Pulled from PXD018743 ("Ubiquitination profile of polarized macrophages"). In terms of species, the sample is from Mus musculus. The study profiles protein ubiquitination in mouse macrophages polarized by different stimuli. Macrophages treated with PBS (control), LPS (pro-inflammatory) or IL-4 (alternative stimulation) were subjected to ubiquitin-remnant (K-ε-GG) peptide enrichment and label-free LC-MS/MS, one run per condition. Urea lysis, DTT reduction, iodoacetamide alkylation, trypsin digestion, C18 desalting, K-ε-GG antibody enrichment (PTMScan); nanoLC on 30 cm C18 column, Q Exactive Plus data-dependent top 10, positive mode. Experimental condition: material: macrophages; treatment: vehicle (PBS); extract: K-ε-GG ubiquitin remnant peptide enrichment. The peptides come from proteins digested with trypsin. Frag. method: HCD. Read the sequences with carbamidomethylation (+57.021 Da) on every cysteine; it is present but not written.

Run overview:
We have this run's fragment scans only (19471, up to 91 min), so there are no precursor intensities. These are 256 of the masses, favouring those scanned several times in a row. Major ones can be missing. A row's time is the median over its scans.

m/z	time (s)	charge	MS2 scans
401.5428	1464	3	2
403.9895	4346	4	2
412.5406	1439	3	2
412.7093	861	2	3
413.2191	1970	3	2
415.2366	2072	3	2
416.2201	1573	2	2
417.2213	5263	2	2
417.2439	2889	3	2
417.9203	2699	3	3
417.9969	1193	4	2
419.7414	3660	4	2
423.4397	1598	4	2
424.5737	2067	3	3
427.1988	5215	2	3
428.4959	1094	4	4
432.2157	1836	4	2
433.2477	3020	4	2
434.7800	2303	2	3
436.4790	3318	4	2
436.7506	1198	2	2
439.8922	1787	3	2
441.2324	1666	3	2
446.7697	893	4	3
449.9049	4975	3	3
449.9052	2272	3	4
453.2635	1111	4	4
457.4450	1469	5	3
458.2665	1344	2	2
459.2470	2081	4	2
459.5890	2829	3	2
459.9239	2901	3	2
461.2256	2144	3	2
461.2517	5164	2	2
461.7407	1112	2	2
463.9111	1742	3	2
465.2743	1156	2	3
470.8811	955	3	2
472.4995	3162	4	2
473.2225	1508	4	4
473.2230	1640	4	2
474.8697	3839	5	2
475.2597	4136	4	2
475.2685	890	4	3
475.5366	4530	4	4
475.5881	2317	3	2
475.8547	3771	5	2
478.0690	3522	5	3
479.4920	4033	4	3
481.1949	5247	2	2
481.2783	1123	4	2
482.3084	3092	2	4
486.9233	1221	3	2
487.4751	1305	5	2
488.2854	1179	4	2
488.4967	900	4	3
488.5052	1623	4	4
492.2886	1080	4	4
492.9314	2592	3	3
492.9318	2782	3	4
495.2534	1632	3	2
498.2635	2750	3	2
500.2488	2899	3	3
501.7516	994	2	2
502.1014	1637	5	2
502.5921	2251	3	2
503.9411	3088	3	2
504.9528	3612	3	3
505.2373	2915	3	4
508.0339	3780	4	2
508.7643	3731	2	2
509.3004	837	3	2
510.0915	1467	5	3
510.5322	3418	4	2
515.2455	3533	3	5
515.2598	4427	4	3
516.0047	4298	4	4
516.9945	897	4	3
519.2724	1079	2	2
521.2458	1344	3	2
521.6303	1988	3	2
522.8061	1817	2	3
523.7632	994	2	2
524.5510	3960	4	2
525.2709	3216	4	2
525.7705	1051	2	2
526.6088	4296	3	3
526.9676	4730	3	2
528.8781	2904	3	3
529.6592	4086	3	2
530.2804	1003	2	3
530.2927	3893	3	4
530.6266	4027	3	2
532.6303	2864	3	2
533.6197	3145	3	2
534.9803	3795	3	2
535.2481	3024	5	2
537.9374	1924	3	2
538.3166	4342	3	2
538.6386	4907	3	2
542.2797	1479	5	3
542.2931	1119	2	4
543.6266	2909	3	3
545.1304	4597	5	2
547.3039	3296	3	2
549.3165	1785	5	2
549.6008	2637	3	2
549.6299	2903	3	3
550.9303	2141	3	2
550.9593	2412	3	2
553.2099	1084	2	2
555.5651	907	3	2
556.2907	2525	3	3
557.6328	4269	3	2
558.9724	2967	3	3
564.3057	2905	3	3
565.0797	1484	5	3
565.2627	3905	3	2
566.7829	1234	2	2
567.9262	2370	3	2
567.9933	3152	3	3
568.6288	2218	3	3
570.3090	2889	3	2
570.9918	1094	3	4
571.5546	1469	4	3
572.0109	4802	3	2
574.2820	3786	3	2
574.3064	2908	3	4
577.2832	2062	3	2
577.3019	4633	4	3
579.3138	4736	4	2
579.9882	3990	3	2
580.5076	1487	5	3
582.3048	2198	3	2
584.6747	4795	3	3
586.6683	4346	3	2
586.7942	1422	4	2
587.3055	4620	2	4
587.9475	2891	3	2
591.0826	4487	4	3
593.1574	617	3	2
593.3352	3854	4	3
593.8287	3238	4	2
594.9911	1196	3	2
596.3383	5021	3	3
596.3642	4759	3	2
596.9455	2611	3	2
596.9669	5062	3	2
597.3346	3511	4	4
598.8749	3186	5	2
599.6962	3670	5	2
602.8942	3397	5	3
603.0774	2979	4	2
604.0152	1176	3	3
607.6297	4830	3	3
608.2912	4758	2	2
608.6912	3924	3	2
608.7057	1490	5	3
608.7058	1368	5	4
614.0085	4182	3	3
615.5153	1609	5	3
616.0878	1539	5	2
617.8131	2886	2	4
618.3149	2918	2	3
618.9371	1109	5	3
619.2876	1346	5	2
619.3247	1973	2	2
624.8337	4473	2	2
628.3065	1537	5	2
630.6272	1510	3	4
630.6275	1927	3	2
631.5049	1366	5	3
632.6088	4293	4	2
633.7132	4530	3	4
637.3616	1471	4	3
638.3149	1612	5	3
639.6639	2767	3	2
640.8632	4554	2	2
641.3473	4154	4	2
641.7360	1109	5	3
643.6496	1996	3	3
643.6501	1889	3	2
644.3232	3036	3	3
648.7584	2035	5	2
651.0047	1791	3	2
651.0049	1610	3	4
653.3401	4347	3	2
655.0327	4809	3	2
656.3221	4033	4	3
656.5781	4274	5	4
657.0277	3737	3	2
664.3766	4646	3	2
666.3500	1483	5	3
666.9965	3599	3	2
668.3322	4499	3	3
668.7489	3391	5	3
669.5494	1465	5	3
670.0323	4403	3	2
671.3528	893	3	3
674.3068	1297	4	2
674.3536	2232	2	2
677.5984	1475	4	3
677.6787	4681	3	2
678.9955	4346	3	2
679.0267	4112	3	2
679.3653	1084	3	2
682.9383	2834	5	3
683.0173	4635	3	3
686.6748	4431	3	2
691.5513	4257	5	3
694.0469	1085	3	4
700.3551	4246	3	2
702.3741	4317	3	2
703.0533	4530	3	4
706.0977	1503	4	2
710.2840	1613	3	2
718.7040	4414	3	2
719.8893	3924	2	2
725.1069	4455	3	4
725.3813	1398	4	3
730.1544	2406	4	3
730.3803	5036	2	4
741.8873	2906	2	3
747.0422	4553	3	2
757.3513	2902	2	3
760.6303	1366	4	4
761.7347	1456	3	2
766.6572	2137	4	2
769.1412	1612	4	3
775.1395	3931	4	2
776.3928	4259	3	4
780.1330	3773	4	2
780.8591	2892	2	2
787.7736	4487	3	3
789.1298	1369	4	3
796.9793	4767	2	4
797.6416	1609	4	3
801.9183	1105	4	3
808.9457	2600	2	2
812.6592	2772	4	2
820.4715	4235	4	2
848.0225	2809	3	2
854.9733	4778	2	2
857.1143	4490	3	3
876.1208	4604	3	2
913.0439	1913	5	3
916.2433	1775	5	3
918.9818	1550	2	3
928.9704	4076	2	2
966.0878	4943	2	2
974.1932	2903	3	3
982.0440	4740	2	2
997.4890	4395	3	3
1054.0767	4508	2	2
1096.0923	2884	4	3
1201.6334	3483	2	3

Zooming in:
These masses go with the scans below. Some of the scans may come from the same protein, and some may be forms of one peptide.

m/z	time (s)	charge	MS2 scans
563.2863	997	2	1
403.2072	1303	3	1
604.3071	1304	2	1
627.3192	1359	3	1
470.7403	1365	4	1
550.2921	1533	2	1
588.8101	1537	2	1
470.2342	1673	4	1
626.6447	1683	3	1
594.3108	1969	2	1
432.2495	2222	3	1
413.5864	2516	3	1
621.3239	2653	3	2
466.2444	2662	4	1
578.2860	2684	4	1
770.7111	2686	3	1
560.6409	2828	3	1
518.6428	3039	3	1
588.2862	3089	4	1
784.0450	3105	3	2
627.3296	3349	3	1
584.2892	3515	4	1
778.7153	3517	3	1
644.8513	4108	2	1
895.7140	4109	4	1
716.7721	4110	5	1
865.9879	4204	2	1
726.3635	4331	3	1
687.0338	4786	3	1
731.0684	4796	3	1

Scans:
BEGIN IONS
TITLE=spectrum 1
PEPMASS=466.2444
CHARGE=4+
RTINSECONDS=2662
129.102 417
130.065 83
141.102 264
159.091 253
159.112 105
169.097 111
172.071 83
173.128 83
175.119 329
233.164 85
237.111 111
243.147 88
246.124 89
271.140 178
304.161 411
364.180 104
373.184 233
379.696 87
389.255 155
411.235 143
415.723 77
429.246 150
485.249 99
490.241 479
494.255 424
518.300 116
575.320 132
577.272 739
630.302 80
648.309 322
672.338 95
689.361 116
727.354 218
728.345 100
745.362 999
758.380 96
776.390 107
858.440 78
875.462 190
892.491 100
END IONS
Candidate peptides:
* KFLEGNSVK[GG]PASWER [0.99]
From: Phosphoinositide 3-kinase adapter protein 1 (Pik3ap1, Q9EQ32)
Fragment annotation:
175.119 → y1
304.161 → y2
490.241 → y3
577.272 → y4
648.309 → y5
745.362 → y6
373.184 → y6^2+
494.255 → y7^2+
389.255 → b3
518.300 → b4
575.320 → b5
689.361 → b6
776.390 → b7
875.462 → b8
237.111 → y3-NH3^2+
630.302 → y5-H2O
727.354 → y6-H2O
364.180 → y6-H2O^2+
485.249 → y7-H2O^2+
672.338 → b6-NH3
758.380 → b7-H2O
379.696 → b7-H2O^2+
858.440 → b8-NH3
141.102 → int. PA-CO
169.097 → int. PA
172.071 → int. GN
411.235 → int. K[GG]PA
429.246 → int. SVK[GG]
159.091 → immonium W

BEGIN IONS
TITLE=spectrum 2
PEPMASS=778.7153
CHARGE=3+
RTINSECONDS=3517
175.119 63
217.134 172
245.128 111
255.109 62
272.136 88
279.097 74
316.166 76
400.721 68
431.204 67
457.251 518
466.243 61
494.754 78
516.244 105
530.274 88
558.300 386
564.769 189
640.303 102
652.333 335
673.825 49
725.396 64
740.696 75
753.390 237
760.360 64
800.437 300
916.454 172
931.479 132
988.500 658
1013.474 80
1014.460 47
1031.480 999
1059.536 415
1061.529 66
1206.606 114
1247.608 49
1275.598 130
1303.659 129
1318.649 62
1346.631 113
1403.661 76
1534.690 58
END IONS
Candidate peptides:
* DRPPSSIYDPFAGMK[GG]TPGQR [0.99]
From: Phosphoinositide 3-kinase adapter protein 1 (Pik3ap1, Q9EQ32)
Fragment annotation:
175.119 → y1
457.251 → y4
558.300 → y5
800.437 → y6
400.721 → y6^2+
931.479 → y7
988.500 → y8
494.754 → y8^2+
1059.536 → y9
530.274 → y9^2+
1206.606 → y10
1303.659 → y11
652.333 → y11^2+
272.136 → b2
466.243 → b4
640.303 → b6
753.390 → b7
916.454 → b8
1031.480 → b9
516.244 → b9^2+
564.769 → b10^2+
1275.598 → b11
1346.631 → b12
673.825 → b12^2+
1403.661 → b13
1534.690 → b14
255.109 → b2-NH3
1013.474 → b9-H2O
1014.460 → b9-NH3
725.396 → a7
1247.608 → a11
1318.649 → a12
217.134 → int. PF-CO
245.128 → int. PF
279.097 → int. YD
316.166 → int. PFA
431.204 → int. GMK[GG]

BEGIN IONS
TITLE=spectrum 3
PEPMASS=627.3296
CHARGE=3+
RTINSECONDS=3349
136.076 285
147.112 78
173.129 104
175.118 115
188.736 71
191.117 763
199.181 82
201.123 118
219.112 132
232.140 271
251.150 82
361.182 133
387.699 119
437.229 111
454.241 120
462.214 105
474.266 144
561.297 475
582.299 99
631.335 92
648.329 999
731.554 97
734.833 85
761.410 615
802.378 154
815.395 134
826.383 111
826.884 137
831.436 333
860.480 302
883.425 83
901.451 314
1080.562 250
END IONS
Candidate peptides:
* AFPNK[GG]QGYVLSSIEGR [0.99]
From: Mitotic checkpoint protein BUB3 (Bub3, Q9WVA3)
Fragment annotation:
175.118 → y1
232.140 → y2
361.182 → y3
474.266 → y4
561.297 → y5
648.329 → y6
761.410 → y7
860.480 → y8
1080.562 → y10
831.436 → y14^2+
219.112 → b2
191.117 → a2
173.129 → int. LS-CO
201.123 → int. LS
454.241 → int. PNK[GG]
582.299 → int. PNK[GG]Q
802.378 → int. PNK[GG]QGY
136.076 → immonium Y

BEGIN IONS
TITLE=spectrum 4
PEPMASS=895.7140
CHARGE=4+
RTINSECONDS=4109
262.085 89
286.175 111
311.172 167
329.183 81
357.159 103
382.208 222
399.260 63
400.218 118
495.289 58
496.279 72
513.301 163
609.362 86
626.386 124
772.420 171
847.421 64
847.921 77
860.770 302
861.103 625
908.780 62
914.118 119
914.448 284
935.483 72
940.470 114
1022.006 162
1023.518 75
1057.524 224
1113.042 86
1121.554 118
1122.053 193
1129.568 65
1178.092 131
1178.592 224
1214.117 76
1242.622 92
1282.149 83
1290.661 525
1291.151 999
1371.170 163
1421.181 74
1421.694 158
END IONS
Candidate peptides:
* NLTALLLTCPGALQAYSVANK[GG]HGHYPNTIAEK [0.99]
From: Phosphoinositide 3-kinase adapter protein 1 (Pik3ap1, Q9EQ32)
Fragment annotation:
772.420 → y7
935.483 → y8
1129.568 → y10
847.421 → y14^2+
940.470 → y16^2+
1022.006 → y17^2+
1057.524 → y18^2+
1121.554 → y19^2+
1178.092 → y20^2+
1290.661 → y23^2+
860.770 → y23^3+
914.118 → y24^3+
1421.181 → y25^2+
329.183 → b3
400.218 → b4
513.301 → b5
626.386 → b6
1113.042 → y19-NH3^2+
1282.149 → y23-NH3^2+
311.172 → b3-H2O
382.208 → b4-H2O
495.289 → b5-H2O
496.279 → b5-NH3
609.362 → b6-NH3
262.085 → int. TC
286.175 → int. LTA
399.260 → int. LTAL
847.921 → y14^2+ M+1
861.103 → y23^3+ M+1
914.448 → y24^3+ M+1
1122.053 → y19^2+ M+1
1178.592 → y20^2+ M+1
1421.694 → y25^2+ M+1

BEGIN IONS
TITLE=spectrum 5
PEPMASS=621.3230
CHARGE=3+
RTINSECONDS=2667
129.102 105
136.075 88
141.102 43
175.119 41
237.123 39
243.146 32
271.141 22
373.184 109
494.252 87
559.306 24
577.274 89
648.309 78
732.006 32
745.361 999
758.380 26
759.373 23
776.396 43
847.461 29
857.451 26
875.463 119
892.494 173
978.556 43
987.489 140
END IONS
Same neutral mass as scan 1, at another charge and at about the same time. The peaks in common include scan 1's b7, b8, y1, y4, y5, y6, y6^2+ and y7^2+.
Candidate peptides:
* KFLEGNSVK[GG]PASWER [0.90]
From: Phosphoinositide 3-kinase adapter protein 1 (Pik3ap1, Q9EQ32)
Fragment annotation:
175.119 → y1
577.274 → y4
648.309 → y5
745.361 → y6
373.184 → y6^2+
987.489 → y7
494.252 → y7^2+
776.396 → b7
875.463 → b8
559.306 → b9^2+
758.380 → b7-H2O
759.373 → b7-NH3
857.451 → b8-H2O
847.461 → a8

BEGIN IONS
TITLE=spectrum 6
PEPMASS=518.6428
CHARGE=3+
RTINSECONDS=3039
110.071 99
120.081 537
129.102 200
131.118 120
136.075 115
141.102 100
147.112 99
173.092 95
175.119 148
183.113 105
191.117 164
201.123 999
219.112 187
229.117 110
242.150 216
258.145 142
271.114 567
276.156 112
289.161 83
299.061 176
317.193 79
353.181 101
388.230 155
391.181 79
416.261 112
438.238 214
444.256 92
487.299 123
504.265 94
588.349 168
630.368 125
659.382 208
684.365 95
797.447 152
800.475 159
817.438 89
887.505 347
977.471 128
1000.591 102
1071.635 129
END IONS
Candidate peptides:
* IQQLAISGLK[GG]VNR [0.99]
From: AP-3 complex subunit mu-1 (Ap3m1, Q9JKC8) (or a close relative)
Fragment annotation:
175.119 → y1
289.161 → y2
388.230 → y3
630.368 → y4
800.475 → y6
887.505 → y7
444.256 → y7^2+
1000.591 → y8
1071.635 → y9
242.150 → b2
353.181 → b3-NH3
258.145 → int. ISG

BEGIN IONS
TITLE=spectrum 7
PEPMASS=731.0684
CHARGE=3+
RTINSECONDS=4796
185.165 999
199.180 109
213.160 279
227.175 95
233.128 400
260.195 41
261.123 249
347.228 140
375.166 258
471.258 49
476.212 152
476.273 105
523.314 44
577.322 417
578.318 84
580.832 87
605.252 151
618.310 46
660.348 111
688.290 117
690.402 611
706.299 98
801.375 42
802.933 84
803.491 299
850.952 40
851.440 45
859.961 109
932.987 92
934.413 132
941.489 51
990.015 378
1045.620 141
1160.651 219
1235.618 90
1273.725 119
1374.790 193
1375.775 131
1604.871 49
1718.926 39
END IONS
Candidate peptides:
* IVPYNTETLDK[GG]LLTESLK [0.99]
From: Phosphoinositide 3-kinase adapter protein 1 (Pik3ap1, Q9EQ32)
Fragment annotation:
260.195 → y2
347.228 → y3
476.273 → y4
577.322 → y5
690.402 → y6
803.491 → y7
1045.620 → y8
523.314 → y8^2+
1160.651 → y9
580.832 → y9^2+
1273.725 → y10
1374.790 → y11
1604.871 → y13
802.933 → y13^2+
1718.926 → y14
859.961 → y14^2+
941.489 → y15^2+
990.015 → y16^2+
660.348 → y16^3+
213.160 → b2
850.952 → y14-H2O^2+
851.440 → y14-NH3^2+
932.987 → y15-NH3^2+
185.165 → a2
199.180 → int. LL-CO
227.175 → int. LL
233.128 → int. PY-CO
261.123 → int. PY
375.166 → int. PYN
471.258 → int. LDK[GG]
476.212 → int. PYNT
605.252 → int. PYNTE
706.299 → int. PYNTET

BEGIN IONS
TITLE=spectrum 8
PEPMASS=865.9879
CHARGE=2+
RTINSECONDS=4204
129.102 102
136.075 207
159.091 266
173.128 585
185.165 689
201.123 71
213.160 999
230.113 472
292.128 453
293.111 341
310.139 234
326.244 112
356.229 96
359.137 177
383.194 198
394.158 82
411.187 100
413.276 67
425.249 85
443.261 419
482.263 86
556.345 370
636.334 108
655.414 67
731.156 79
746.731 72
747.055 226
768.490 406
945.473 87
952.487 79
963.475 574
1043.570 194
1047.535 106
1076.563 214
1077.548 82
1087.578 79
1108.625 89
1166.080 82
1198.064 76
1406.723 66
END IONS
Candidate peptides:
* VILSK[GG]LPIGDVATQY [0.99]
From: T-complex protein 1 subunit eta (Cct7, P80313)
Fragment annotation:
310.139 → y2
411.187 → y3
963.475 → y9
1076.563 → y10
213.160 → b2
326.244 → b3
413.276 → b4
655.414 → b5
768.490 → b6
292.128 → y2-H2O
293.111 → y2-NH3
394.158 → y3-NH3
945.473 → y9-H2O
185.165 → a2
173.128 → int. LS-CO
201.123 → int. LS
230.113 → int. TQ
356.229 → int. K[GG]L
383.194 → int. PIGD
425.249 → int. LSK[GG]-H2O
443.261 → int. LSK[GG]
482.263 → int. PIGDV
556.345 → int. ILSK[GG]
136.075 → immonium Y

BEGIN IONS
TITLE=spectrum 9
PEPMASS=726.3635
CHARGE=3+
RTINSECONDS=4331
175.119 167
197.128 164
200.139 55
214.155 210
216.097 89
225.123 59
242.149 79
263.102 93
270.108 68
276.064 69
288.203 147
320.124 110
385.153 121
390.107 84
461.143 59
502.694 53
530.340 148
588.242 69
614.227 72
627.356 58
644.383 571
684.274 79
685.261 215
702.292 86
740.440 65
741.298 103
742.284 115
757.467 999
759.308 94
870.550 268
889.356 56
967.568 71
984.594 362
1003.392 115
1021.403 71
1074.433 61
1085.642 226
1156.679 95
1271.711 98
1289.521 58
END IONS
Candidate peptides:
* QLCDNAGFDATNILNK[GG]LR [0.99]
From: T-complex protein 1 subunit eta (Cct7, P80313)
Fragment annotation:
175.119 → y1
288.203 → y2
530.340 → y3
644.383 → y4
757.467 → y5
870.550 → y6
984.594 → y7
1085.642 → y8
1156.679 → y9
1271.711 → y10
242.149 → b2
702.292 → b6
759.308 → b7
1021.403 → b9
627.356 → y4-NH3
740.440 → y5-NH3
967.568 → y7-NH3
225.123 → b2-NH3
385.153 → b3-NH3
614.227 → b5-NH3
684.274 → b6-H2O
685.261 → b6-NH3
741.298 → b7-H2O
742.284 → b7-NH3
889.356 → b8-NH3
1003.392 → b9-H2O
1074.433 → b10-H2O
1289.521 → b12-H2O
214.155 → a2
216.097 → int. TN
263.102 → int. FD
276.064 → int. CD
320.124 → int. GFD
390.107 → int. CDN
461.143 → int. CDNA

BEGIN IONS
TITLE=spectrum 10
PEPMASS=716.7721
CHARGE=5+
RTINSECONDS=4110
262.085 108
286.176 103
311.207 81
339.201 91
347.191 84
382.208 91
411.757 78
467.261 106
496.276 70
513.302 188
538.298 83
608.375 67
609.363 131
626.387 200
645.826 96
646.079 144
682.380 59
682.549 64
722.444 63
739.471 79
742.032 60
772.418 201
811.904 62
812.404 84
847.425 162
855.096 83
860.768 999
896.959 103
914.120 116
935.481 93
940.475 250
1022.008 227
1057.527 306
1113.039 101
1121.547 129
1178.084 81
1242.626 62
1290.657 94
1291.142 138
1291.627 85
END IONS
Same neutral mass as scan 4, at another charge and at about the same time. Shared peaks include scan 4's y16^2+, y17^2+, y18^2+, y19^2+, y20^2+, y23^2+, y23^3+ and y24^3+.
Candidate peptides:
* NLTALLLTCPGALQAYSVANK[GG]HGHYPNTIAEK [0.99]
From: Phosphoinositide 3-kinase adapter protein 1 (Pik3ap1, Q9EQ32)
Fragment annotation:
347.191 → y3
772.418 → y7
935.481 → y8
811.904 → y13^2+
847.425 → y14^2+
896.959 → y15^2+
940.475 → y16^2+
1022.008 → y17^2+
1057.527 → y18^2+
1121.547 → y19^2+
1178.084 → y20^2+
1290.657 → y23^2+
860.768 → y23^3+
914.120 → y24^3+
513.302 → b5
626.387 → b6
739.471 → b7
1113.039 → y19-NH3^2+
382.208 → b4-H2O
496.276 → b5-NH3
608.375 → b6-H2O
609.363 → b6-NH3
722.444 → b7-NH3
262.085 → int. TC
286.176 → int. LTA
339.201 → int. PGAL
467.261 → int. PGALQ
538.298 → int. PGALQA
812.404 → y13^2+ M+1

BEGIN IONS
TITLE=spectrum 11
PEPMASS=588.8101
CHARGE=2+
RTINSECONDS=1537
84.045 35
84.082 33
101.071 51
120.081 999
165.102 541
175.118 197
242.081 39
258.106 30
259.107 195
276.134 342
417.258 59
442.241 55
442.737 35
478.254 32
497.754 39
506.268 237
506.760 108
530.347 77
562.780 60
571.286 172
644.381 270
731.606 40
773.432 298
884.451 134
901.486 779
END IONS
Candidate peptides:
* FQQENLK[GG]R [0.99]
From: Phosphoinositide 3-kinase adapter protein 1 (Pik3ap1, Q9EQ32)
Fragment annotation:
175.118 → y1
417.258 → y2
530.347 → y3
644.381 → y4
773.432 → y5
901.486 → y6
276.134 → b2
884.451 → y6-NH3
442.241 → y6-H2O^2+
442.737 → y6-NH3^2+
506.268 → y7-H2O^2+
506.760 → y7-NH3^2+
259.107 → b2-NH3
84.045 → immonium E-H2O
101.071 → immonium Q
120.081 → immonium F

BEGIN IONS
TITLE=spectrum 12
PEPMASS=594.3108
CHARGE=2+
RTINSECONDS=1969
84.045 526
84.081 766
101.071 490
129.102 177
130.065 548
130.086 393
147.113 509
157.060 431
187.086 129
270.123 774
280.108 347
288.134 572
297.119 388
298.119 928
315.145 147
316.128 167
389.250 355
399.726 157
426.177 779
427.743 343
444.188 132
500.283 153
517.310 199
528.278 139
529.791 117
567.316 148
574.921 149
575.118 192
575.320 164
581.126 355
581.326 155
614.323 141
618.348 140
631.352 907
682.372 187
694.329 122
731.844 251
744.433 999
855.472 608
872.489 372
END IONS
Candidate peptides:
* EWQLNQK[GG]K [0.99]
From: Phosphoinositide 3-kinase adapter protein 1 (Pik3ap1, Q9EQ32)
Fragment annotation:
147.113 → y1
389.250 → y2
517.310 → y3
631.352 → y4
744.433 → y5
872.489 → y6
529.791 → y7^2+
316.128 → b2
444.188 → b3
129.102 → y1-H2O
130.086 → y1-NH3
500.283 → y3-NH3
614.323 → y4-NH3
855.472 → y6-NH3
298.119 → b2-H2O
426.177 → b3-H2O
288.134 → a2
315.145 → int. WQ
84.045 → immonium E-H2O
84.081 → immonium K-NH3
101.071 → immonium Q

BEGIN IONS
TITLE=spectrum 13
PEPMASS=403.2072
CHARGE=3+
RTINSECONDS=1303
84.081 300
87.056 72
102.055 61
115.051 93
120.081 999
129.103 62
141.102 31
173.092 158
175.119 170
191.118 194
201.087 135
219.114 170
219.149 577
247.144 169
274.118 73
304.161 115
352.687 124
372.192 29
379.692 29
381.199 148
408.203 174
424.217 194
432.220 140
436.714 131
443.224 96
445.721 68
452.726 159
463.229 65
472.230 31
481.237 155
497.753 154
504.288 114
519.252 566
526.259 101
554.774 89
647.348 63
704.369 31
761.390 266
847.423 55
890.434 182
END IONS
Candidate peptides:
* VFAEK[GG]SQER [0.99]
From: Phosphoinositide 3-kinase adapter protein 1 (Pik3ap1, Q9EQ32)
Fragment annotation:
175.119 → y1
304.161 → y2
432.220 → y3
519.252 → y4
761.390 → y5
381.199 → y5^2+
890.434 → y6
445.721 → y6^2+
481.237 → y7^2+
554.774 → y8^2+
247.144 → b2
452.726 → b7^2+
372.192 → y5-H2O^2+
436.714 → y6-H2O^2+
472.230 → y7-H2O^2+
379.692 → b6-H2O^2+
219.149 → a2
173.092 → int. AE-CO
191.118 → int. FA-CO
201.087 → int. AE
219.114 → int. FA
443.224 → int. AEK[GG]
102.055 → immonium E
120.081 → immonium F

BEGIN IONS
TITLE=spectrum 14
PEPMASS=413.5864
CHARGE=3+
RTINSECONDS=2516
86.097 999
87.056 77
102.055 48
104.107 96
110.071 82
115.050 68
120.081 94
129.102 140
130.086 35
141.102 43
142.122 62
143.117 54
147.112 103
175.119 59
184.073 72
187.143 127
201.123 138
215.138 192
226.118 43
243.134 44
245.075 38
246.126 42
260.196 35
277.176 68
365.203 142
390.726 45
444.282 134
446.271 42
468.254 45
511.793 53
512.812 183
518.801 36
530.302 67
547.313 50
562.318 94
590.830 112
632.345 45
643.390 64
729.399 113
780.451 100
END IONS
Candidate peptides:
* ITPQK[GG]LPSLK [0.90]
From: AP-3 complex subunit mu-1 (Ap3m1, Q9JKC8)
Fragment annotation:
147.112 → y1
260.196 → y2
444.282 → y4
512.812 → y8^2+
215.138 → b2
129.102 → y1-H2O
130.086 → y1-NH3
187.143 → a2
201.123 → int. SL
226.118 → int. PQ
468.254 → int. PQK[GG]
86.097 → immonium L/I

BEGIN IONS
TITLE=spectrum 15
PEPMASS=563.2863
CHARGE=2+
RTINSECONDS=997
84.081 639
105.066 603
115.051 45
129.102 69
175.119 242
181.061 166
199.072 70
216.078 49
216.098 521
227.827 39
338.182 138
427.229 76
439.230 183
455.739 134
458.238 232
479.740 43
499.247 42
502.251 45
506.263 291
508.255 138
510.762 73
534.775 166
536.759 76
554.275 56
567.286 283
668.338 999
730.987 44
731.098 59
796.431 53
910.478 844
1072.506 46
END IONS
Candidate peptides:
* SQK[GG]TQTYR [0.99]
From: Phosphoinositide 3-kinase adapter protein 1 (Pik3ap1, Q9EQ32)
Fragment annotation:
175.119 → y1
338.182 → y2
439.230 → y3
567.286 → y4
668.338 → y5
910.478 → y6
455.739 → y6^2+
216.098 → b2
458.238 → b3
510.762 → y7-H2O^2+
199.072 → b2-NH3
554.275 → precursor-H2O^2+

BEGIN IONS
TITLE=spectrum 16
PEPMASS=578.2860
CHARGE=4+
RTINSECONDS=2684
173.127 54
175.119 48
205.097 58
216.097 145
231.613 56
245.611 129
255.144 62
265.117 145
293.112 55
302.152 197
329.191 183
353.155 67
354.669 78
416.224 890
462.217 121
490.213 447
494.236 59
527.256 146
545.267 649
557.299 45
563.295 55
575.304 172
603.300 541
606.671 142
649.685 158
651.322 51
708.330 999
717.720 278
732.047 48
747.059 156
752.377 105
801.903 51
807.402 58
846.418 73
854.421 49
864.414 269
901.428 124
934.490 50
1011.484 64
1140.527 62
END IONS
Candidate peptides:
* HSQHLPEK[GG]VEFGVYESGPR [0.99]
From: Phosphoinositide 3-kinase adapter protein 1 (Pik3ap1, Q9EQ32)
Fragment annotation:
175.119 → y1
329.191 → y3
416.224 → y4
545.267 → y5
708.330 → y6
354.669 → y6^2+
807.402 → y7
864.414 → y8
1011.484 → y9
1140.527 → y10
854.421 → y14^2+
353.155 → b3
490.213 → b4
245.611 → b4^2+
603.300 → b5
302.152 → b5^2+
752.377 → b12^2+
801.903 → b13^2+
255.144 → y2-NH3
527.256 → y5-H2O
846.418 → y8-H2O
462.217 → a4
575.304 → a5
205.097 → int. FG
216.097 → int. SQ
265.117 → int. YE-CO
293.112 → int. YE

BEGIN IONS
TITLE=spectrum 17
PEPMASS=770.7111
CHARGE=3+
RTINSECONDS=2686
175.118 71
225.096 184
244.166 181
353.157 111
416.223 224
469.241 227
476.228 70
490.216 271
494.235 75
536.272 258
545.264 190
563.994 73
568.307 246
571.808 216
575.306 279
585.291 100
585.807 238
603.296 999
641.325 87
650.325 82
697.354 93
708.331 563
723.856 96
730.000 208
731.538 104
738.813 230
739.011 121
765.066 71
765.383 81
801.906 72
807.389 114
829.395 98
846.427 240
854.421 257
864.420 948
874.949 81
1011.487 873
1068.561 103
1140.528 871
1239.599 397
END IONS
Same neutral mass as scan 16, at another charge and at about the same time. The peaks in common include that scan's y4, y5, y6, y7, y8, y9, y10 and y14^2+.
Candidate peptides:
* HSQHLPEK[GG]VEFGVYESGPR [0.99]
From: Phosphoinositide 3-kinase adapter protein 1 (Pik3ap1, Q9EQ32)
Fragment annotation:
175.118 → y1
416.223 → y4
545.264 → y5
708.331 → y6
807.389 → y7
864.420 → y8
1011.487 → y9
1140.528 → y10
1239.599 → y11
854.421 → y14^2+
225.096 → b2
353.157 → b3
490.216 → b4
603.296 → b5
829.395 → b7
536.272 → b8^2+
585.807 → b9^2+
650.325 → b10^2+
723.856 → b11^2+
801.906 → b13^2+
585.291 → b5-H2O
641.325 → b10-H2O^2+
575.306 → a5
469.241 → int. PEK[GG]
568.307 → int. PEK[GG]V
697.354 → int. PEK[GG]VE

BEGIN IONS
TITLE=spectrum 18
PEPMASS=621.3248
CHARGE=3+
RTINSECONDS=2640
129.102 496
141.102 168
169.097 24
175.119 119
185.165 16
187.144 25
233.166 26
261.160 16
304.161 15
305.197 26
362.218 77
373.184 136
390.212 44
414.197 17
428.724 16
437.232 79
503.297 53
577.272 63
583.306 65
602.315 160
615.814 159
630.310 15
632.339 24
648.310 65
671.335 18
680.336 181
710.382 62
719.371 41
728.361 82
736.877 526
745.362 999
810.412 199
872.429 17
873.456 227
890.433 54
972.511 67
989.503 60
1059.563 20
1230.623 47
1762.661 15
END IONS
The same neutral mass as scan 1, at another charge and at about the same time. A modification may sit on another residue here, which would move the fragments between the two sites. The peaks in common include that scan's y1, y2, y4, y5, y6 and y6^2+.
Candidate peptides:
* K[GG]FLEGNSVKPASWER [0.99]
From: Phosphoinositide 3-kinase adapter protein 1 (Pik3ap1, Q9EQ32)
Fragment annotation:
175.119 → y1
304.161 → y2
577.272 → y4
648.310 → y5
745.362 → y6
373.184 → y6^2+
873.456 → y7
437.232 → y7^2+
1059.563 → y9
1230.623 → y11
615.814 → y11^2+
680.336 → y12^2+
736.877 → y13^2+
810.412 → y14^2+
390.212 → b2
503.297 → b3
632.339 → b4
890.433 → b7
989.503 → b8
671.335 → y12-H2O^2+
728.361 → y13-NH3^2+
872.429 → b7-H2O
362.218 → a2
141.102 → int. PA-CO
169.097 → int. PA
233.166 → int. FL-CO
261.160 → int. FL
414.197 → int. LEGN

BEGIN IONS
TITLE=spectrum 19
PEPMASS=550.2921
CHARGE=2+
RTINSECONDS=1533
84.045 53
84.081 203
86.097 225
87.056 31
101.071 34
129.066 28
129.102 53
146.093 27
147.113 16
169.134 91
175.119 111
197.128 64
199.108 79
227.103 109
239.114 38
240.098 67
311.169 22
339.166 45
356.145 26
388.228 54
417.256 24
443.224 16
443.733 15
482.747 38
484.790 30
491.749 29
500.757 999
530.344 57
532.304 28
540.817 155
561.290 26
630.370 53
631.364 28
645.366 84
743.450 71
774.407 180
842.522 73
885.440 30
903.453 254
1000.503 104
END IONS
Candidate peptides:
* VPEEDLK[GG]R [0.99]
From: T-complex protein 1 subunit eta (Cct7, P80313)
Fragment annotation:
175.119 → y1
417.256 → y2
530.344 → y3
645.366 → y4
774.407 → y5
903.453 → y6
1000.503 → y7
500.757 → y7^2+
197.128 → b2
885.440 → y6-H2O
443.224 → y6-H2O^2+
491.749 → y7-H2O^2+
169.134 → a2
199.108 → int. PE-CO
227.103 → int. PE
356.145 → int. PEE
84.045 → immonium E-H2O
86.097 → immonium L/I

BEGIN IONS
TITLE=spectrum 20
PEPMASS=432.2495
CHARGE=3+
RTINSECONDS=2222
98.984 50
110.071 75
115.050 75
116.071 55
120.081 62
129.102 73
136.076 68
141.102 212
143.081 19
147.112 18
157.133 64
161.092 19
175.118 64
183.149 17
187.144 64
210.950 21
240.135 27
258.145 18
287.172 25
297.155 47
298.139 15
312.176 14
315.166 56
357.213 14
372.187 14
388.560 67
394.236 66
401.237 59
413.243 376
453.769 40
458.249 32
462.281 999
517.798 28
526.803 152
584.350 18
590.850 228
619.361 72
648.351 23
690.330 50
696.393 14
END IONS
Candidate peptides:
* K[GG]EPLVRPWR [0.95]
From: Phosphoinositide 3-kinase adapter protein 1 (Pik3ap1, Q9EQ32)
Fragment annotation:
175.118 → y1
458.249 → y3
357.213 → y5^2+
462.281 → y7^2+
526.803 → y8^2+
372.187 → b2
696.393 → y5-NH3
453.769 → y7-NH3^2+
517.798 → y8-H2O^2+

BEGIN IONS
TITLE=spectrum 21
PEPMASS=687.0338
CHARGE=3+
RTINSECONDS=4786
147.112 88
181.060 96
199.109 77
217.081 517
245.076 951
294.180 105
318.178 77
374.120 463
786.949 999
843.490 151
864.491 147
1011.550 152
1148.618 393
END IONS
Candidate peptides:
* DEELPTLLHFAAK[GG]YGLK [0.90]
From: Phosphoinositide 3-kinase adapter protein 1 (Pik3ap1, Q9EQ32)
Fragment annotation:
147.112 → y1
864.491 → y7
1011.550 → y8
1148.618 → y9
786.949 → y13^2+
843.490 → y14^2+
245.076 → b2
374.120 → b3
217.081 → a2
199.109 → int. PT

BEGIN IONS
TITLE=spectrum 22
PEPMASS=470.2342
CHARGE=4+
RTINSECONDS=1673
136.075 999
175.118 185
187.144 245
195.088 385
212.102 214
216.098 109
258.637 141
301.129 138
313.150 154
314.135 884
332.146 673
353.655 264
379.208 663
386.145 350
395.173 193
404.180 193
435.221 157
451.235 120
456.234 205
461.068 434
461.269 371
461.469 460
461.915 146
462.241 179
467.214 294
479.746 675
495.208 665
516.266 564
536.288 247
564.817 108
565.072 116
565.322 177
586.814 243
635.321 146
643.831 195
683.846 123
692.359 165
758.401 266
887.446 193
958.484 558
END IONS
Candidate peptides:
* HGHYPNTIAEK[GG]HGFR [0.99]
From: Phosphoinositide 3-kinase adapter protein 1 (Pik3ap1, Q9EQ32)
Fragment annotation:
175.118 → y1
379.208 → y3
516.266 → y4
258.637 → y4^2+
758.401 → y5
887.446 → y6
958.484 → y7
479.746 → y7^2+
536.288 → y8^2+
586.814 → y9^2+
643.831 → y10^2+
692.359 → y11^2+
195.088 → b2
332.146 → b3
495.208 → b4
353.655 → b6^2+
404.180 → b7^2+
435.221 → y6-H2O^2+
635.321 → y10-NH3^2+
683.846 → y11-NH3^2+
314.135 → b3-H2O
395.173 → b7-H2O^2+
467.214 → a4
212.102 → int. PN
216.098 → int. NT
301.129 → int. HY
313.150 → int. PNT
136.075 → immonium Y

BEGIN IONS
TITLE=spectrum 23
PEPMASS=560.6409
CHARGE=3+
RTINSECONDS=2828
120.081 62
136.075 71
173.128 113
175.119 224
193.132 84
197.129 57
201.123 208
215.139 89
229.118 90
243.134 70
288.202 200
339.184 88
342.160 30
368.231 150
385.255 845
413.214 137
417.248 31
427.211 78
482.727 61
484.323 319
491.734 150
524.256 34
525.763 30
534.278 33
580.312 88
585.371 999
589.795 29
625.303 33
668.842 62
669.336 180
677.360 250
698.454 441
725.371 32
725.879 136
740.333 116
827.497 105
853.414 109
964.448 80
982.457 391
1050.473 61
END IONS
Candidate peptides:
* SGK[GG]HTDLEITVPIR [0.99]
From: Phosphoinositide 3-kinase adapter protein 1 (Pik3ap1, Q9EQ32)
Fragment annotation:
175.119 → y1
288.202 → y2
385.255 → y3
193.132 → y3^2+
484.323 → y4
585.371 → y5
698.454 → y6
827.497 → y7
524.256 → b4
625.303 → b5
740.333 → b6
853.414 → b7
427.211 → b7^2+
982.457 → b8
491.734 → b8^2+
368.231 → y3-NH3
964.448 → b8-H2O
482.727 → b8-H2O^2+
589.795 → b10-H2O^2+
173.128 → int. TV-CO
197.129 → int. VP
201.123 → int. TV
215.139 → int. IT
229.118 → int. DL
243.134 → int. LE

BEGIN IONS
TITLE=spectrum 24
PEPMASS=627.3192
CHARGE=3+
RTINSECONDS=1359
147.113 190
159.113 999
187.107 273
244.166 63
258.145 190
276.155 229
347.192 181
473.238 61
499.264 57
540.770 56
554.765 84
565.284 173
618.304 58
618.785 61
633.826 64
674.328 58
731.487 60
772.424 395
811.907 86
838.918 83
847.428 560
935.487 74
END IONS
Compared with scan 10, the neutral mass is about 1699.89 Da lighter. Shared peaks include that scan's y3, y7, y8, y13^2+ and y14^2+.
Candidate peptides:
* SVANK[GG]HGHYPNTIAEK [0.99]
From: Phosphoinositide 3-kinase adapter protein 1 (Pik3ap1, Q9EQ32)
Fragment annotation:
147.113 → y1
276.155 → y2
347.192 → y3
772.424 → y7
935.487 → y8
565.284 → y10^2+
633.826 → y11^2+
811.907 → y13^2+
847.428 → y14^2+
187.107 → b2
258.145 → b3
473.238 → b8^2+
554.765 → b9^2+
838.918 → y14-NH3^2+
159.113 → a2

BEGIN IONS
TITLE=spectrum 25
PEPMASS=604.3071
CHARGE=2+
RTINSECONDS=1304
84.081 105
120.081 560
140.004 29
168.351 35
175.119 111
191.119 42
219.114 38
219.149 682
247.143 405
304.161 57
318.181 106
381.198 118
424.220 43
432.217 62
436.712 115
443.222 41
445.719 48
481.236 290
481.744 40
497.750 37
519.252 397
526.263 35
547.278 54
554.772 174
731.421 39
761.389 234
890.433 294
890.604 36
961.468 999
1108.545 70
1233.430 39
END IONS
Same neutral mass as scan 13, at another charge and at about the same time. Shared peaks include that scan's y3, y4, y5, y5^2+, y6, y6^2+, y7^2+ and y8^2+.
Candidate peptides:
* VFAEK[GG]SQER [0.99]
From: Phosphoinositide 3-kinase adapter protein 1 (Pik3ap1, Q9EQ32)
Fragment annotation:
175.119 → y1
304.161 → y2
432.217 → y3
519.252 → y4
761.389 → y5
381.198 → y5^2+
890.433 → y6
445.719 → y6^2+
961.468 → y7
481.236 → y7^2+
1108.545 → y8
554.772 → y8^2+
247.143 → b2
318.181 → b3
436.712 → y6-H2O^2+
219.149 → a2
191.119 → int. FA-CO
219.114 → int. FA
443.222 → int. AEK[GG]
120.081 → immonium F

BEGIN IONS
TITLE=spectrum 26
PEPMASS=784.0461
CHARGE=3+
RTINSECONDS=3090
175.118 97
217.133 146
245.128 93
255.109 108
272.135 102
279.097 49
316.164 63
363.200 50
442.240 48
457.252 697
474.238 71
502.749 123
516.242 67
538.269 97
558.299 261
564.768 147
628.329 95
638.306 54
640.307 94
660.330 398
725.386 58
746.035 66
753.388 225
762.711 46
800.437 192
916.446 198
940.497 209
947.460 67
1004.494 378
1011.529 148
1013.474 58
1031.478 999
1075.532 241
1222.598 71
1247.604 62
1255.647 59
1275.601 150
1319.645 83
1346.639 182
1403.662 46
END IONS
Relative to scan 2, the neutral mass is about 15.99 Da heavier. Shared peaks include that scan's b10^2+, b11, b12, b13, y1, y4, y5 and y6. Shifted by that mass, divided by the ion's charge: that scan's y8 to 1004.494, y8^2+ to 502.749, y9 to 1075.532, y9^2+ to 538.269, y10 to 1222.598.
Candidate peptides:
* DRPPSSIYDPFAGM[Oxidation]K[GG]TPGQR [0.99]
From: Phosphoinositide 3-kinase adapter protein 1 (Pik3ap1, Q9EQ32)
Fragment annotation:
175.118 → y1
457.252 → y4
558.299 → y5
800.437 → y6
474.238 → y7^2+
1004.494 → y8
502.749 → y8^2+
1075.532 → y9
538.269 → y9^2+
1222.598 → y10
1319.645 → y11
660.330 → y11^2+
272.135 → b2
640.307 → b6
753.388 → b7
916.446 → b8
1031.478 → b9
516.242 → b9^2+
564.768 → b10^2+
1275.601 → b11
638.306 → b11^2+
1346.639 → b12
1403.662 → b13
442.240 → y7-CH4SO^2+
940.497 → y8-CH4SO
1011.529 → y9-CH4SO
1255.647 → y11-CH4SO
628.329 → y11-CH4SO^2+
255.109 → b2-NH3
1013.474 → b9-H2O
1247.604 → a11
762.711 → precursor-CH4SO^3+
217.133 → int. PF-CO
245.128 → int. PF
279.097 → int. YD
316.164 → int. PFA

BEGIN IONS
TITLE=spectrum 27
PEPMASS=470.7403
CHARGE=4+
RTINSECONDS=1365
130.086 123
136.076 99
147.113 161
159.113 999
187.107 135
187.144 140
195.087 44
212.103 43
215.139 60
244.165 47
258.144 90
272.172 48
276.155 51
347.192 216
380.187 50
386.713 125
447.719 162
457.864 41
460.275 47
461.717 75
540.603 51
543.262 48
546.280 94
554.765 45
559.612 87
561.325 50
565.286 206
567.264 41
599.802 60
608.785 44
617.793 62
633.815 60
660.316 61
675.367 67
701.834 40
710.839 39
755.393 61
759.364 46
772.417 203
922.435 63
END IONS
The same neutral mass as scan 24, in a different charge state and at about the same time. Shared peaks include that scan's b3, b9^2+, y1, y2, y3, y7, y10^2+ and y11^2+.
Candidate peptides:
* SVANK[GG]HGHYPNTIAEK [0.99]
From: Phosphoinositide 3-kinase adapter protein 1 (Pik3ap1, Q9EQ32)
Fragment annotation:
147.113 → y1
276.155 → y2
347.192 → y3
460.275 → y4
561.325 → y5
675.367 → y6
772.417 → y7
386.713 → y7^2+
565.286 → y10^2+
633.815 → y11^2+
187.107 → b2
258.144 → b3
554.765 → b9^2+
660.316 → b11^2+
710.839 → b12^2+
130.086 → y1-NH3
755.393 → y7-NH3
701.834 → b12-H2O^2+
159.113 → a2
187.144 → int. TI-CO
195.087 → int. HG
212.103 → int. PN
215.139 → int. TI
136.076 → immonium Y

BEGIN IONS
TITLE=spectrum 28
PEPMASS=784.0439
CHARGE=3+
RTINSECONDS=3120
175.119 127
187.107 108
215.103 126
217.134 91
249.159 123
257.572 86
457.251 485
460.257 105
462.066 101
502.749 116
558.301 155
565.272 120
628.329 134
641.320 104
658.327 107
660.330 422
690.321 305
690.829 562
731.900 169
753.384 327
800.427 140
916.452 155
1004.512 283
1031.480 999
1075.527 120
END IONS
The same precursor as scan 26. Shared peaks include that scan's b9, y1, y4, y5, y6, y8^2+, y9 and y11^2+.
Candidate peptides:
* DRPPSSIYDPFAGM[Oxidation]K[GG]TPGQR [0.90]
From: Phosphoinositide 3-kinase adapter protein 1 (Pik3ap1, Q9EQ32)
Fragment annotation:
175.119 → y1
457.251 → y4
558.301 → y5
800.427 → y6
502.749 → y8^2+
1075.527 → y9
660.330 → y11^2+
753.384 → b7
916.452 → b8
1031.480 → b9
628.329 → y11-CH4SO^2+

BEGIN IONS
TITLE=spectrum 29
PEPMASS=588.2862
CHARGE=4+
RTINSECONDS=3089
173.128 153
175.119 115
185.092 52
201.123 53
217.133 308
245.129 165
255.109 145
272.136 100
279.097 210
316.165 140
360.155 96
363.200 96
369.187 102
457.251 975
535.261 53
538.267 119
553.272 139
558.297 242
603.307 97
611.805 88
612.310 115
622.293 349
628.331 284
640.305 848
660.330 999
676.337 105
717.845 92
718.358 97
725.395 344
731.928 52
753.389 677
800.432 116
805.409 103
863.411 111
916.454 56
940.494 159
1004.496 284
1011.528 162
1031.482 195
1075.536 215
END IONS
The same neutral mass as scan 26, at another charge and at about the same time. The peaks in common include that scan's y1, y4, y5, y6, y8, y9, y9^2+ and y11^2+.
Candidate peptides:
* DRPPSSIYDPFAGM[Oxidation]K[GG]TPGQR [0.99]
From: Phosphoinositide 3-kinase adapter protein 1 (Pik3ap1, Q9EQ32)
Fragment annotation:
175.119 → y1
457.251 → y4
558.297 → y5
800.432 → y6
1004.496 → y8
1075.536 → y9
538.267 → y9^2+
611.805 → y10^2+
660.330 → y11^2+
717.845 → y12^2+
272.136 → b2
369.187 → b3
553.272 → b5
640.305 → b6
753.389 → b7
916.454 → b8
1031.482 → b9
940.494 → y8-CH4SO
1011.528 → y9-CH4SO
628.331 → y11-CH4SO^2+
255.109 → b2-NH3
535.261 → b5-H2O
622.293 → b6-H2O
612.310 → a6
725.395 → a7
173.128 → int. SI-CO
185.092 → int. PS
201.123 → int. SI
217.133 → int. PF-CO
245.129 → int. PF
279.097 → int. YD
316.165 → int. PFA
360.155 → int. DPF

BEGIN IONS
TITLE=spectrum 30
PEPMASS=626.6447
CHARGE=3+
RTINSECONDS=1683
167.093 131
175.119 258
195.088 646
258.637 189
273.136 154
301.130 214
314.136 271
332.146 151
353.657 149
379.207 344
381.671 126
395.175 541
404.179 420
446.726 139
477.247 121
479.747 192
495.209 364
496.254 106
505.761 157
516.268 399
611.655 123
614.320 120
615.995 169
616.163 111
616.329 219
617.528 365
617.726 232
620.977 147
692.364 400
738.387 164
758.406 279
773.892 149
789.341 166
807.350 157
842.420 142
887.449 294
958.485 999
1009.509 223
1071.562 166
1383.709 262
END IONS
Same neutral mass as scan 22, at another charge and at about the same time. The peaks in common include that scan's y3, y4, y4^2+, y5, y6, y7, y7^2+ and y11^2+.
Candidate peptides:
* HGHYPNTIAEK[GG]HGFR [0.99]
From: Phosphoinositide 3-kinase adapter protein 1 (Pik3ap1, Q9EQ32)
Fragment annotation:
175.119 → y1
379.207 → y3
516.268 → y4
258.637 → y4^2+
758.406 → y5
887.449 → y6
958.485 → y7
479.747 → y7^2+
1071.562 → y8
1383.709 → y11
692.364 → y11^2+
773.892 → y12^2+
842.420 → y13^2+
195.088 → b2
332.146 → b3
495.209 → b4
353.657 → b6^2+
807.350 → b7
404.179 → b7^2+
314.136 → b3-H2O
789.341 → b7-H2O
395.175 → b7-H2O^2+
167.093 → a2
273.136 → int. HY-CO
301.130 → int. HY

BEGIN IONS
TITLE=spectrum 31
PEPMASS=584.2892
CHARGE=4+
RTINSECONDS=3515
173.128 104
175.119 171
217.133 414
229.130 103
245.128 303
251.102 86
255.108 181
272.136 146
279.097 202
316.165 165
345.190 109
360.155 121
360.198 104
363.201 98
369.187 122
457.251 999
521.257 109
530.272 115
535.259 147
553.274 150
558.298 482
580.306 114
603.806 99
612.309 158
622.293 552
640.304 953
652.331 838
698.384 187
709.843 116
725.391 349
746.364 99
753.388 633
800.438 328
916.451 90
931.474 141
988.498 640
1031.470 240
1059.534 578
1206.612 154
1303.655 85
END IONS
Same neutral mass as scan 2, at another charge and at about the same time. Recurring here: that scan's y6, y7, y8, y9, y9^2+, y10, y11 and y11^2+.
Candidate peptides:
* DRPPSSIYDPFAGMK[GG]TPGQR [0.99]
From: Phosphoinositide 3-kinase adapter protein 1 (Pik3ap1, Q9EQ32)
Fragment annotation:
175.119 → y1
360.198 → y3
457.251 → y4
229.130 → y4^2+
558.298 → y5
800.438 → y6
931.474 → y7
988.498 → y8
1059.534 → y9
530.272 → y9^2+
1206.612 → y10
603.806 → y10^2+
1303.655 → y11
652.331 → y11^2+
709.843 → y12^2+
272.136 → b2
369.187 → b3
553.274 → b5
640.304 → b6
753.388 → b7
916.451 → b8
1031.470 → b9
255.108 → b2-NH3
535.259 → b5-H2O
622.293 → b6-H2O
612.309 → a6
725.391 → a7
217.133 → int. PF-CO
245.128 → int. PF
251.102 → int. YD-CO
279.097 → int. YD
316.165 → int. PFA
360.155 → int. DPF
746.364 → int. PFAGMK[GG]

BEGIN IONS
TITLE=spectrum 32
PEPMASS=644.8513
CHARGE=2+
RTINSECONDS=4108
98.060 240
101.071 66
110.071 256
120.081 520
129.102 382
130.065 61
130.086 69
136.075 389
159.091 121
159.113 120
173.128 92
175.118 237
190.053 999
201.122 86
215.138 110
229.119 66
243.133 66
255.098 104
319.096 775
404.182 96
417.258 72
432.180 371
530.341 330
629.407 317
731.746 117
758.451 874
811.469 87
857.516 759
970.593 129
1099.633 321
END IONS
Candidate peptides:
* [Acetyl]-M[Oxidation]ELVEVLK[GG]R [0.99]
From: NADH dehydrogenase [ubiquinone] 1 alpha subcomplex subunit 12 (Ndufa12, Q7TMF3)
Fragment annotation:
175.118 → y1
417.258 → y2
530.341 → y3
629.407 → y4
758.451 → y5
857.516 → y6
970.593 → y7
1099.633 → y8
190.053 → b1
319.096 → b2
432.180 → b3
255.098 → b2-CH4SO
404.182 → a3
201.122 → int. VE-CO
215.138 → int. EL-CO
229.119 → int. VE
243.133 → int. EL

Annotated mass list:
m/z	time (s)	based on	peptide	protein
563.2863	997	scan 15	SQK[GG]TQTYR	Pik3ap1
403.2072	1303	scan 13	VFAEK[GG]SQER	Pik3ap1
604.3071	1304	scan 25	VFAEK[GG]SQER	Pik3ap1
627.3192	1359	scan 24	SVANK[GG]HGHYPNTIAEK	Pik3ap1
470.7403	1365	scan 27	SVANK[GG]HGHYPNTIAEK	Pik3ap1
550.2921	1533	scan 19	VPEEDLK[GG]R	Cct7
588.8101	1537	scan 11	FQQENLK[GG]R	Pik3ap1
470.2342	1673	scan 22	HGHYPNTIAEK[GG]HGFR	Pik3ap1
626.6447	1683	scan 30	HGHYPNTIAEK[GG]HGFR	Pik3ap1
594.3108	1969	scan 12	EWQLNQK[GG]K	Pik3ap1
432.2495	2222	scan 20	K[GG]EPLVRPWR	Pik3ap1
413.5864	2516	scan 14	ITPQK[GG]LPSLK	Ap3m1
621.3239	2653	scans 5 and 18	K[GG]FLEGNSVKPASWER	Pik3ap1
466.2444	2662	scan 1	KFLEGNSVK[GG]PASWER	Pik3ap1
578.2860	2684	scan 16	HSQHLPEK[GG]VEFGVYESGPR	Pik3ap1
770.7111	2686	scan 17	HSQHLPEK[GG]VEFGVYESGPR	Pik3ap1
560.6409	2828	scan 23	SGK[GG]HTDLEITVPIR	Pik3ap1
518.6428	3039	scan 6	IQQLAISGLK[GG]VNR	Ap3m1 (or a close relative)
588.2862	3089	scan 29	DRPPSSIYDPFAGM[Oxidation]K[GG]TPGQR	Pik3ap1
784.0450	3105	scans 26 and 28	DRPPSSIYDPFAGM[Oxidation]K[GG]TPGQR	Pik3ap1
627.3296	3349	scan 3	AFPNK[GG]QGYVLSSIEGR	Bub3
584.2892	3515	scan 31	DRPPSSIYDPFAGMK[GG]TPGQR	Pik3ap1
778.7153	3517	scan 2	DRPPSSIYDPFAGMK[GG]TPGQR	Pik3ap1
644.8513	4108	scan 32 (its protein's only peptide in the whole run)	[Acetyl]-M[Oxidation]ELVEVLK[GG]R	Ndufa12 (rests on one peptide)
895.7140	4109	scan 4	NLTALLLTCPGALQAYSVANK[GG]HGHYPNTIAEK	Pik3ap1
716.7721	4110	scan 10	NLTALLLTCPGALQAYSVANK[GG]HGHYPNTIAEK	Pik3ap1
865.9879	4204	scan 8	VILSK[GG]LPIGDVATQY	Cct7
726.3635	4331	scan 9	QLCDNAGFDATNILNK[GG]LR	Cct7
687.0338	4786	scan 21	DEELPTLLHFAAK[GG]YGLK	Pik3ap1
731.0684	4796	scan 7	IVPYNTETLDK[GG]LLTESLK	Pik3ap1

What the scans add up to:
- Scans 1, 2, 4, 5, 7, 10, 11, 12, 13, 15, 16, 17, 18, 20, 21, 22, 23, 24, 25, 26, 27, 28, 29, 30 and 31: 14 peptides of Phosphoinositide 3-kinase adapter protein 1 (Pik3ap1, Q9EQ32). These scans cover residues 39-46, 290-307, 334-386, 488-502, 557-565, 578-606, 631-638, 645-652 and 667-699 of its 811 residues.
- Scans 6 and 14: 2 peptides of AP-3 complex subunit mu-1 (Ap3m1, Q9JKC8). These scans cover residues 346-355 and 379-391 of its 418 residues. 1 of the peptides could also come from a close relative.
- Scans 8, 9 and 19: 3 peptides of T-complex protein 1 subunit eta (Cct7, P80313). These scans cover residues 288-302, 314-321 and 448-465 of its 544 residues.